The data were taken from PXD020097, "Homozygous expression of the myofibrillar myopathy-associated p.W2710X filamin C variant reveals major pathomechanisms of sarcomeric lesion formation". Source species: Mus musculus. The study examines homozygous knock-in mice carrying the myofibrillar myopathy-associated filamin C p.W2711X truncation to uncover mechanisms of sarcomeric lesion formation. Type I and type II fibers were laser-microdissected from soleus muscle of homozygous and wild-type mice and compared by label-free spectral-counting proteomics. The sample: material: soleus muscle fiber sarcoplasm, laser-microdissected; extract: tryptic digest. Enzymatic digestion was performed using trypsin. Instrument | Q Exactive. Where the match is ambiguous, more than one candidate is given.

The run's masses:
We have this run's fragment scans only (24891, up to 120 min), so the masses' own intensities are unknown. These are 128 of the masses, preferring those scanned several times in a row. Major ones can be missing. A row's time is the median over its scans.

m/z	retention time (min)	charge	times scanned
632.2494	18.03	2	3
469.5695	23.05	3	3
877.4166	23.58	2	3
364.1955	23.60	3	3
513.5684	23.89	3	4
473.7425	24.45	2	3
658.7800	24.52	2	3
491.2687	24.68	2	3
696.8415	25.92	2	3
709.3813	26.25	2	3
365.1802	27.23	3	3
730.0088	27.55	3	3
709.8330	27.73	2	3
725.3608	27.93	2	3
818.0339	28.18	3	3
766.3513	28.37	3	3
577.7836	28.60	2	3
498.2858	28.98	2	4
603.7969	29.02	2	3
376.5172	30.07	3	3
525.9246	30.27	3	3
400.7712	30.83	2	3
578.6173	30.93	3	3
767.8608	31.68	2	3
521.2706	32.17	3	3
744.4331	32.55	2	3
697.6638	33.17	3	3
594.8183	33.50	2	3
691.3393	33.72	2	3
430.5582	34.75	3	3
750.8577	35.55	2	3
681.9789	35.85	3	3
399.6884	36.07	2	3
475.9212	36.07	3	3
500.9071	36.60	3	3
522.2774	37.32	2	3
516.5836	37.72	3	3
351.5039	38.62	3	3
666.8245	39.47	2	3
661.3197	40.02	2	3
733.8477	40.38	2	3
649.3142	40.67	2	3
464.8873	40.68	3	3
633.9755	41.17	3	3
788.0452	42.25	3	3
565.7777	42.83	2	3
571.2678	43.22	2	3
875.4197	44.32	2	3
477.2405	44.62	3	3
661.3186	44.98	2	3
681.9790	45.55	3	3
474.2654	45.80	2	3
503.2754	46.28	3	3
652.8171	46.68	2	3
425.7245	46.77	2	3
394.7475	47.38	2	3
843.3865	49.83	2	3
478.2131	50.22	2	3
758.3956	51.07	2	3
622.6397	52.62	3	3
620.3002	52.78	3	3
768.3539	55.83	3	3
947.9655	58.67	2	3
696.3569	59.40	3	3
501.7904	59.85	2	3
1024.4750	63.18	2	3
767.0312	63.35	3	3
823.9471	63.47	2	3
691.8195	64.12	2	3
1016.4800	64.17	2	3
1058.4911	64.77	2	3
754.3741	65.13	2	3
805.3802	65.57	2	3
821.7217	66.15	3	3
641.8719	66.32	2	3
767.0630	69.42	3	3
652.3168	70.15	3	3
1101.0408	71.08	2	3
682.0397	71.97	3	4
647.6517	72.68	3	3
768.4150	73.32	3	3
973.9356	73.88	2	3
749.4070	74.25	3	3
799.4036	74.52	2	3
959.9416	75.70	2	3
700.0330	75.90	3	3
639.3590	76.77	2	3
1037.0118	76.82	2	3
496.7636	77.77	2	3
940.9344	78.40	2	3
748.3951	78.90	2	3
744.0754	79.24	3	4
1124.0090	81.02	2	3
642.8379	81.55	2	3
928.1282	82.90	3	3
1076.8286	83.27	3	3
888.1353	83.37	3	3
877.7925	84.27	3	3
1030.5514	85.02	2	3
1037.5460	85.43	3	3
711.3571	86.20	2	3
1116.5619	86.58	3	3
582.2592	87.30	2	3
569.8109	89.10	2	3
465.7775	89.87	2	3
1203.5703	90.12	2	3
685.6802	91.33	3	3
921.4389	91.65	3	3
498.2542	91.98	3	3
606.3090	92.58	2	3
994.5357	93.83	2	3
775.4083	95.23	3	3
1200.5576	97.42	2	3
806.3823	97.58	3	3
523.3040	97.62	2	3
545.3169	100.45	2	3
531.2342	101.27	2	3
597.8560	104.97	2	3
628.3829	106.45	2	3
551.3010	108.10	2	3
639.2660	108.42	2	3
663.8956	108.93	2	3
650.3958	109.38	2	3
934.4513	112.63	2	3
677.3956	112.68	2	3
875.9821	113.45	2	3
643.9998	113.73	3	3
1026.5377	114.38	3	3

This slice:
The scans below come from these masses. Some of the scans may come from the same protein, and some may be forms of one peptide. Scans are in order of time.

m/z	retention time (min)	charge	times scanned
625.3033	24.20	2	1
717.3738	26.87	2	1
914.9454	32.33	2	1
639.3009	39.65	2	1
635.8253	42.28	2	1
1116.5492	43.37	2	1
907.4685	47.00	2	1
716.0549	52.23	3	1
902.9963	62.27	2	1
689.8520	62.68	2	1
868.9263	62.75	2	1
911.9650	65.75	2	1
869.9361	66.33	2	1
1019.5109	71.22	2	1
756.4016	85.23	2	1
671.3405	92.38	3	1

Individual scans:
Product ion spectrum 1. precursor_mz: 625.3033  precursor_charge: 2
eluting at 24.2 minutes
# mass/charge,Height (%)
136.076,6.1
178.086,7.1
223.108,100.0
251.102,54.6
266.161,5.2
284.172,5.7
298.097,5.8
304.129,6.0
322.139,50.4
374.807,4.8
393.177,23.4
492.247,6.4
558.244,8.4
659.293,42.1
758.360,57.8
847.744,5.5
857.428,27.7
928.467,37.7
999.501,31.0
Fragment annotation: 136.08: immonium Y | 223.11: a2 | 251.10: b2 | 266.16: y2-H2O | 284.17: y2 | 298.10: C(cam)H internal | 304.13: b3-H2O | 322.14: b3 | 393.18: b4 | 492.25: b5 | 558.24: y4 | 659.29: y5 | 758.36: y6 | 857.43: y7 | 928.47: y8 | 999.50: y9
Possible sequences:
1. SYAAVVTNC(cam)HK | confident, 99%

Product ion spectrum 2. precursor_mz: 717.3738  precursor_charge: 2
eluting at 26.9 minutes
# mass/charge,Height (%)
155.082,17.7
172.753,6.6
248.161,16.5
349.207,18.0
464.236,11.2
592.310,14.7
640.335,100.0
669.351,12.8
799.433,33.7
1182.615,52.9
Fragment annotation: 155.08: b2 | 248.16: y2 | 349.21: y3 | 464.24: y4 | 640.34: y12^2 | 799.43: y7 | 1182.62: y11
Possible sequences:
1. PGPPTNAHVVDTTK | probable, 90%

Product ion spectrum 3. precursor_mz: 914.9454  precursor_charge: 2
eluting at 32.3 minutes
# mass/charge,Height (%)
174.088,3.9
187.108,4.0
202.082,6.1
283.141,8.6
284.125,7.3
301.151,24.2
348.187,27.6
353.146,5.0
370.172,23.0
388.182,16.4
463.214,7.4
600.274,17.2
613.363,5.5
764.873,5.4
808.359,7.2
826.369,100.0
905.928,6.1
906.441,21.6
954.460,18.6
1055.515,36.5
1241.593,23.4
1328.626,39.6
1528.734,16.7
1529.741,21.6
Fragment annotation: 174.09: a2 | 187.11: SV internal | 202.08: b2 | 283.14: b3-H2O | 284.13: b3-NH3 | 301.15: b3 | 348.19: y4 | 370.17: b4-H2O | 388.18: b4 | 463.21: y5 | 600.27: y6 | 764.87: y14^2 | 808.36: y8-H2O | 826.37: y8 | 906.44: p-NH3^2 | 954.46: y9 | 1055.52: y10 | 1241.59: y11 | 1328.63: y12 | 1528.73: y14 | 1529.74: y14 isotope
Possible sequences:
1. NSVSLSWTKPEHDGGSK | confident, 99%

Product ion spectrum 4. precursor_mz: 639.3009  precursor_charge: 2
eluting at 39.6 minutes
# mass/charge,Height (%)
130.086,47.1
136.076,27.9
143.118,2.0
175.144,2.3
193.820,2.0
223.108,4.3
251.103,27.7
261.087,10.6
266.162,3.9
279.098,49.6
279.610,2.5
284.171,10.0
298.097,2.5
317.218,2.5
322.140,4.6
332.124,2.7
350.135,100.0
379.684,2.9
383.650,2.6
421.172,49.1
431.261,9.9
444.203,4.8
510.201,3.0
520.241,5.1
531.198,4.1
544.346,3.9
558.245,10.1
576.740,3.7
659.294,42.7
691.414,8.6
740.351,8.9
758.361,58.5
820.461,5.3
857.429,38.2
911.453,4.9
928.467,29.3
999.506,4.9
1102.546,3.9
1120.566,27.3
Compared with scan 1, this peptide measures about 28.00 Da heavier. The peaks in common include that scan's y2, y4, y5, y6, y7, y8 and y9. Shifted by that mass: scan 1's b2 to 279.10, b3 to 350.14, b4 to 421.17, b5 to 520.24.
Fragment annotation: 130.09: y1-NH3 | 136.08: immonium Y | 251.10: a2 | 261.09: b2-H2O | 266.16: y2-H2O | 279.10: b2 | 284.17: y2 | 298.10: C(cam)H internal | 322.14: a3 | 332.12: b3-H2O | 350.14: b3 | 379.68: y6^2 | 421.17: b4 | 444.20: y3 | 520.24: b5 | 558.25: y4 | 659.29: y5 | 740.35: y6-H2O | 758.36: y6 | 857.43: y7 | 928.47: y8 | 999.51: y9
Possible sequences:
1. (fo)-SYAAVVTNC(cam)HK | probable, 90%

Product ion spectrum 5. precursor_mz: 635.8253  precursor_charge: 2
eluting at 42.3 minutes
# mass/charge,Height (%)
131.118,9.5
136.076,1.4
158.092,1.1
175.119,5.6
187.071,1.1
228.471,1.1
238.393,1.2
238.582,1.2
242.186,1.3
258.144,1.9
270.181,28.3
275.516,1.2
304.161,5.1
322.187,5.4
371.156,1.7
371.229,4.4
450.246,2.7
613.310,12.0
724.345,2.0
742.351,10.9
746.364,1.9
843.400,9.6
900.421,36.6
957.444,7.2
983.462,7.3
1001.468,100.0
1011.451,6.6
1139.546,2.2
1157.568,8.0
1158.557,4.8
Fragment annotation: 136.08: immonium Y | 158.09: y1-NH3 | 175.12: y1 | 242.19: a2 | 258.14: K(fo)T internal | 270.18: b2 | 322.19: y2 | 371.23: b3 | 450.25: y3 | 613.31: y4 | 724.35: y5-H2O | 742.35: y5 | 843.40: y6 | 900.42: y7 | 983.46: y8-H2O | 1001.47: y8 | 1139.55: y9-H2O | 1157.57: y9
Possible sequences:
1. LK(fo)TGTEYQFR | probable, 90%

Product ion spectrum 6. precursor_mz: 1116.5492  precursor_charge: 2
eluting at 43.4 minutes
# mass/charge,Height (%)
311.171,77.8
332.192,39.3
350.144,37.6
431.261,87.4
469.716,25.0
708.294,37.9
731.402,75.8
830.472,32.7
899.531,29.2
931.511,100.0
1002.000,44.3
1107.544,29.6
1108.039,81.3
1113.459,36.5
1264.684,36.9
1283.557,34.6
Fragment annotation: 332.19: y3 | 350.14: b3-H2O | 431.26: y4 | 708.29: b6-H2O | 731.40: y7 | 830.47: y8 | 931.51: y9 | 1107.54: p-H2O^2 | 1108.04: p-NH3^2 | 1113.46: b10-H2O | 1264.68: y12 | 1283.56: b12-H2O
Possible sequences:
1. ETHKDDGGQYGITVSNVVGQK | probable, 90%

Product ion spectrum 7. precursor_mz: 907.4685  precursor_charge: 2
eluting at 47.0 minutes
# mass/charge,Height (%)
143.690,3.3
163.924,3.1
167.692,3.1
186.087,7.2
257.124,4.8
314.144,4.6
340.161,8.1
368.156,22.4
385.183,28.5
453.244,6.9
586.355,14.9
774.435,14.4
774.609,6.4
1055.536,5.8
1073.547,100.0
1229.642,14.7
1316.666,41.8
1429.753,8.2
Fragment annotation: 186.09: b2 | 257.12: b3 | 314.14: b4 | 368.16: b5-NH3 | 385.18: b5 | 586.36: y6 | 774.44: y8 | 1055.54: y11-H2O | 1073.55: y11 | 1229.64: y12 | 1316.67: y13 | 1429.75: y14
Possible sequences:
1. NAAGAISK(fo)PSDSTGPITAK | probable, 90%

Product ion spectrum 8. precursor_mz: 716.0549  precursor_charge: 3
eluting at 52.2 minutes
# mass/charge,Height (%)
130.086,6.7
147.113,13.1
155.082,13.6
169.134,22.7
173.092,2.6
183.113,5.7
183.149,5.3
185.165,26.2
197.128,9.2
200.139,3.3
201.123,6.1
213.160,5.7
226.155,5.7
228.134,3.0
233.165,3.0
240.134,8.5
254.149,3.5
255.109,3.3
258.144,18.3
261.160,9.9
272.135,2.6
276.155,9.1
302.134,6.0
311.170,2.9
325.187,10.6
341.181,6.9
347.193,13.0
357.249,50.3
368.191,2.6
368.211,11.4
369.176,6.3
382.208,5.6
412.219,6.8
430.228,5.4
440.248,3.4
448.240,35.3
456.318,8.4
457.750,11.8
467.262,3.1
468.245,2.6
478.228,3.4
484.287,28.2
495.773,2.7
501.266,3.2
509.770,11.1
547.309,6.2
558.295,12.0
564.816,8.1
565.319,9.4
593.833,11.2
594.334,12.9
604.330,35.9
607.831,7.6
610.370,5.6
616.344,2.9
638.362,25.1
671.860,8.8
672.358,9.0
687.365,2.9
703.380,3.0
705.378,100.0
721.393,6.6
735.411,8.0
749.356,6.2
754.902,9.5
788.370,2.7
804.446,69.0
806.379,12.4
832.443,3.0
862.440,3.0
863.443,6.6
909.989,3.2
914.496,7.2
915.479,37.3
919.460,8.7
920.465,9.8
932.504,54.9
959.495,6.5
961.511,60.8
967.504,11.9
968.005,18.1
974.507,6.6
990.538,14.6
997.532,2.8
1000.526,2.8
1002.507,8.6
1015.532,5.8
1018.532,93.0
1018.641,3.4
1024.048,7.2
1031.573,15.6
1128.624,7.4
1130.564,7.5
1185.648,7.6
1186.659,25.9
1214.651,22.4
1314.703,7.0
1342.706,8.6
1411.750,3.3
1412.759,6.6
Fragment annotation: 130.09: y1-NH3 | 147.11: y1 | 155.08: PG internal | 169.13: PV-CO internal | 173.09: TA internal | 183.11: VT-H2O internal | 185.17: a2 | 197.13: PV internal | 200.14: VQ-CO internal | 201.12: VT internal | 213.16: b2 | 228.13: VQ internal | 254.15: GPV internal | 258.14: y2-H2O | 272.14: DR internal | 276.16: y2 | 302.13: TAE internal | 311.17: b6-NH3^2 | 325.19: PVQ internal | 347.19: y3 | 368.21: b7^2 | 382.21: GPVQ internal | 430.23: y4-H2O | 448.24: y4 | 457.75: y9-H2O^2 | 467.26: b4-NH3 | 478.23: PGPPE internal | 484.29: b4 | 509.77: b10^2 | 547.31: y5 | 558.30: b11^2 | 564.82: y11^2 | 565.32: y11^2 isotope | 604.33: y6 | 607.83: b12^2 | 610.37: a6 | 638.36: b6 | 671.86: b13^2 | 672.36: b13^2 isotope | 687.37: y7-H2O | 705.38: y7 | 721.39: b14^2 | 735.41: b7 | 754.90: y15^2 | 804.45: y8 | 909.99: y18^2 | 914.50: y9-H2O | 915.48: y9-NH3 | 932.50: y9 | 961.51: b9 | 967.50: y19^2 | 968.01: y19^2 isotope | 990.54: a10 | 1000.53: b20^2 | 1015.53: y20-NH3^2 | 1018.53: b10 | 1024.05: y20^2 | 1031.57: y10 | 1128.62: y11 | 1185.65: y12 | 1186.66: a12 | 1214.65: b12 | 1342.71: b13 | 1411.75: y14
Possible sequences:
1. VLDRPGPPEGPVQVTGVTAEK | confident, 99%

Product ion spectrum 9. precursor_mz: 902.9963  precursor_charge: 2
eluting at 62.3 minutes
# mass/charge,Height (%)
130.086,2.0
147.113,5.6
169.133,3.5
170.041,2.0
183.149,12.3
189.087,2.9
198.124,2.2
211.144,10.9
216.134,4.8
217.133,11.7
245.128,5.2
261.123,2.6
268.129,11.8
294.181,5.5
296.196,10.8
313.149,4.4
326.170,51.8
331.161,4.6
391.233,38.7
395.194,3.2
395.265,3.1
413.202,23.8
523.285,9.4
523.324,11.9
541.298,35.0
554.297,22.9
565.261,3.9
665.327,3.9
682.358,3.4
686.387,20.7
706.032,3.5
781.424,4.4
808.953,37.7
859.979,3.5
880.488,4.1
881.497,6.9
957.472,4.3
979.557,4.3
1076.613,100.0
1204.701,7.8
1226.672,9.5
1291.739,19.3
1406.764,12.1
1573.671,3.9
Fragment annotation: 130.09: y1-NH3 | 147.11: y1 | 183.15: PL-CO internal | 189.09: b2 | 198.12: SK-H2O internal | 211.14: PL internal | 216.13: SK internal | 217.13: PF-CO internal | 245.13: PF internal | 261.12: YP internal | 268.13: b3-H2O | 294.18: y2 | 296.20: PVV internal | 313.15: DSK-H2O internal | 326.17: PLD internal | 331.16: DSK internal | 391.23: y3 | 395.27: PVVV internal | 413.20: PLDS internal | 523.32: PVVVQ internal | 541.30: PLDSK internal | 554.30: y4 | 665.33: y5-NH3 | 682.36: y5 | 686.39: PVVVQY internal | 781.42: y6 | 808.95: y14^2 | 880.49: y7 | 979.56: y8 | 1076.61: y9 | 1204.70: y10 | 1291.74: y11 | 1406.76: y12
Possible sequences:
1. STPLDSKPVVVQYPFK | confident, 99%

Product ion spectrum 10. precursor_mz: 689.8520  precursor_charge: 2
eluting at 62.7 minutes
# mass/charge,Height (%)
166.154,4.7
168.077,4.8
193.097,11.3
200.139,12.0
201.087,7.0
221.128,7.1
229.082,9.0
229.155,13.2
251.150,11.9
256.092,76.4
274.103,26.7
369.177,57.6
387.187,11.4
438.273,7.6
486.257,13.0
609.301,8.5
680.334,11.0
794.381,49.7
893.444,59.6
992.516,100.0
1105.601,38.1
Fragment annotation: 256.09: b2-H2O | 274.10: b2 | 369.18: b3-H2O | 387.19: b3 | 486.26: b4 | 609.30: y5 | 680.33: y6 | 794.38: y7 | 893.44: y8 | 992.52: y9 | 1105.60: y10
Possible sequences:
1. (cam)-DTIVVNAGETFR | possible, 60%
2. D(cam)TIVVNAGETFR | unlikely, 10%
Positional isomers that this scan does not fully resolve.

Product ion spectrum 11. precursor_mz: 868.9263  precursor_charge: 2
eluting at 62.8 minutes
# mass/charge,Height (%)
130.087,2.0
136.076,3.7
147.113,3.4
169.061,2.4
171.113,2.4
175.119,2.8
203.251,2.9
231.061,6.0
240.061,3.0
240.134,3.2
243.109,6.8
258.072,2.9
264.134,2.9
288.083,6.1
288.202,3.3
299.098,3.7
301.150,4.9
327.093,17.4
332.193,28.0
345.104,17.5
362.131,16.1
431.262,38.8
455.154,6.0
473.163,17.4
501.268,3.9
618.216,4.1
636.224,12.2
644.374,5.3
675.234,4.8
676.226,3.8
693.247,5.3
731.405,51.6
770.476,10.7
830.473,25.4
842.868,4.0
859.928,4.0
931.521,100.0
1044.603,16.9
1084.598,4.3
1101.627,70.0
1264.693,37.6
Relative to scan 6, this peptide measures about 495.25 Da lighter. Recurring here: that scan's y3, y4, y7, y8, y9 and y12.
Fragment annotation: 130.09: y1-NH3 | 136.08: immonium Y | 147.11: y1 | 171.11: GI internal | 231.06: b2 | 243.11: GGQ internal | 288.08: b3 | 301.15: VSN internal | 327.09: b4-H2O | 332.19: y3 | 345.10: b4 | 431.26: y4 | 455.15: b5-H2O | 473.16: b5 | 618.22: b6-H2O | 636.22: b6 | 644.37: y6 | 675.23: b7-H2O | 676.23: b7-NH3 | 693.25: b7 | 731.41: y7 | 830.47: y8 | 859.93: p-H2O^2 | 931.52: y9 | 1044.60: y10 | 1084.60: y11-NH3 | 1101.63: y11 | 1264.69: y12
Possible sequences:
1. DDGGQYGITVSNVVGQK | confident, 99%

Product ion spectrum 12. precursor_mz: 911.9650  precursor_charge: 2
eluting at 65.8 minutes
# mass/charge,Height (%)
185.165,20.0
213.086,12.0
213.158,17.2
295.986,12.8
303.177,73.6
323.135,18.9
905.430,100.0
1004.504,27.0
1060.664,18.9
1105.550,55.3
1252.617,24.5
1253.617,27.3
Fragment annotation: 185.17: a2 | 213.16: b2 | 303.18: y2 | 905.43: y8 | 1004.50: y9 | 1105.55: y10 | 1252.62: y11 | 1253.62: y11 isotope
Possible sequences:
1. VIETQFTVSGLTEDQR | probable, 90%

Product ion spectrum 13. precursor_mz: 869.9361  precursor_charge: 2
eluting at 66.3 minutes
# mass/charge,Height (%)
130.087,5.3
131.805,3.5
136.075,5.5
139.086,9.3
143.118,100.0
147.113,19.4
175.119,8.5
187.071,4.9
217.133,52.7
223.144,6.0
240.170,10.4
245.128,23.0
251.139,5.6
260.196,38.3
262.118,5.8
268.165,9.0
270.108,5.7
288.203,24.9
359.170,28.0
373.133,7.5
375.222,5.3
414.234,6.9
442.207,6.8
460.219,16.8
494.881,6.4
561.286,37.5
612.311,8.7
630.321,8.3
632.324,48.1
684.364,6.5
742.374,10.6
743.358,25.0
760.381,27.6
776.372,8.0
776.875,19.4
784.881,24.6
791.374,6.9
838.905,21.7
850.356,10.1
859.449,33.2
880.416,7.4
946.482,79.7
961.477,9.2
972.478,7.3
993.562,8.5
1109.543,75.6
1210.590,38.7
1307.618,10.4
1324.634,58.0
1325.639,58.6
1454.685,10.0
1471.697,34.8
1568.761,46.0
Fragment annotation: 130.09: y1-NH3 | 136.08: immonium Y | 143.12: a1 | 147.11: y1 | 187.07: GE internal | 217.13: PF-CO internal | 240.17: a2 | 245.13: PF internal | 260.20: y2 | 262.12: FN internal | 268.17: b2 | 359.17: PFN internal | 373.13: AGED internal | 375.22: y3 | 460.22: PFNT internal | 561.29: y5 | 612.31: b5-H2O | 630.32: b5 | 632.32: y6 | 742.37: y7-H2O | 743.36: y7-NH3 | 760.38: y7 | 784.88: y14^2 | 859.45: y8 | 880.42: b7 | 946.48: y9 | 961.48: b8-H2O | 1109.54: y10 | 1210.59: y11 | 1307.62: y12-NH3 | 1324.63: y12 | 1325.64: y12 isotope | 1454.69: y13-NH3 | 1471.70: y13 | 1568.76: y14
Possible sequences:
1. (cam)-LPFNTYSVQAGEDLK | probable, 85%

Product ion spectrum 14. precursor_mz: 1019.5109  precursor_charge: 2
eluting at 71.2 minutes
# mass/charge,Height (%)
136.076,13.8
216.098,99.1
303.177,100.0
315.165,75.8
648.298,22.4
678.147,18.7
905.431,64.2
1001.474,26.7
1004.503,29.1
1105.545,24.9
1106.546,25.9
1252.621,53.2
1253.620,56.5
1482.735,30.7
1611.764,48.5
Relative to scan 12, this peptide measures about 215.09 Da heavier. Recurring here: that scan's y2, y8, y9, y10 and y11.
Fragment annotation: 216.10: b2 | 303.18: y2 | 315.17: b3 | 648.30: y5 | 905.43: y8 | 1004.50: y9 | 1105.55: y10 | 1106.55: y10 isotope | 1252.62: y11 | 1253.62: y11 isotope
Possible sequences:
1. TNVIETQFTVSGLTEDQR | probable, 90%

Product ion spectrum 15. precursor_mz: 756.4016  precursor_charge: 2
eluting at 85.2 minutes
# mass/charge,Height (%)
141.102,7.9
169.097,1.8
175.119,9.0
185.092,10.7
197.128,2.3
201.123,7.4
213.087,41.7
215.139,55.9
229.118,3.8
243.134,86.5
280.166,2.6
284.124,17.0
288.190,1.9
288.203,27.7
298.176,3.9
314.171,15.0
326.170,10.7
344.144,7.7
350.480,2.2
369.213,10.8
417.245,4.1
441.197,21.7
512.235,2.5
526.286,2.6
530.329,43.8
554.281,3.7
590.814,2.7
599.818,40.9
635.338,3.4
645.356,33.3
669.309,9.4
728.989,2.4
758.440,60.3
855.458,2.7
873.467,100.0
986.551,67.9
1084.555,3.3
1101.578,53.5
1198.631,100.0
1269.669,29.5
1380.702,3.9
Fragment annotation: 141.10: AP-CO internal | 169.10: AP internal | 175.12: y1 | 185.09: PD-CO internal | 201.12: DI-CO internal | 213.09: PD internal | 215.14: a2 | 229.12: DI internal | 243.13: b2 | 284.12: APD internal | 288.20: y2 | 314.17: b3 | 326.17: PDI internal | 344.14: DID internal | 417.25: y3 | 441.20: PDID internal | 530.33: y4 | 554.28: PDIDL internal | 590.81: y10-H2O^2 | 599.82: y10^2 | 635.34: y11^2 | 645.36: y5 | 669.31: PDIDLD internal | 758.44: y6 | 855.46: y7-H2O | 873.47: y7 | 986.55: y8 | 1084.56: y9-NH3 | 1101.58: y9 | 1198.63: y10 | 1269.67: y11 | 1380.70: y12-H2O
Possible sequences:
1. LEAPDIDLDLELR | confident, 99%

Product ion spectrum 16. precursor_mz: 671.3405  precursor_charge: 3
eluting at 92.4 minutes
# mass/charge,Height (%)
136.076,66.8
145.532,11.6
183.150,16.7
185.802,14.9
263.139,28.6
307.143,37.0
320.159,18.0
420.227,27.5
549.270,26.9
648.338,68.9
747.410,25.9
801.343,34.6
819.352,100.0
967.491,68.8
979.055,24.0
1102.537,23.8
Fragment annotation: 136.08: immonium Y | 183.15: a2 | 263.14: YV internal | 307.14: y2 | 320.16: GYV internal | 420.23: y3 | 549.27: y4 | 648.34: y5 | 747.41: y6 | 801.34: b8-H2O | 819.35: b8 | 967.49: y8 | 1102.54: b11
Possible sequences:
1. PIYDGGSEILGYVVEIC(cam)K | probable, 90%

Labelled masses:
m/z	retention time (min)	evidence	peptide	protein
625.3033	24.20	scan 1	SYAAVVTNC(cam)HK	Ttn
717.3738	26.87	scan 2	PGPPTNAHVVDTTK	Ttn
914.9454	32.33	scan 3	NSVSLSWTKPEHDGGSK	Ttn
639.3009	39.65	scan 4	(fo)-SYAAVVTNC(cam)HK	Ttn
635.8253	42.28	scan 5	LK(fo)TGTEYQFR	Ttn
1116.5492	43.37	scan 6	ETHKDDGGQYGITVSNVVGQK	Ttn
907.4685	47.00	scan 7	NAAGAISK(fo)PSDSTGPITAK	Ttn
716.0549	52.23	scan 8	VLDRPGPPEGPVQVTGVTAEK	Ttn
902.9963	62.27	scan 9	STPLDSKPVVVQYPFK	Ttn
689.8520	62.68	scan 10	(cam)-DTIVVNAGETFR (uncertain)	Ttn, if the peptide is right
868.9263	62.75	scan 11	DDGGQYGITVSNVVGQK	Ttn
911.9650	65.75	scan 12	VIETQFTVSGLTEDQR	Ttn
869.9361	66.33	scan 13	(cam)-LPFNTYSVQAGEDLK	Ttn
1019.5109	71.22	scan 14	TNVIETQFTVSGLTEDQR	Ttn
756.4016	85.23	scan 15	LEAPDIDLDLELR	Ttn
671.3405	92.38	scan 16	PIYDGGSEILGYVVEIC(cam)K	Ttn

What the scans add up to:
- Scans 1, 2, 3, 4, 5, 6, 7, 8, 9, 11, 12, 13, 14, 15 and 16: 14 peptides of Titin (Ttn, A2ASS6). These scans cover residues 24726-24738, 24868-24878, 24934-24950, 25080-25100, 25176-25185, 25362-25379, 25388-25406, 25504-25524, 25709-25722, 25732-25749, 26105-26119 and 26277-26292 of its 35213 residues. Scan 10 may belong here too.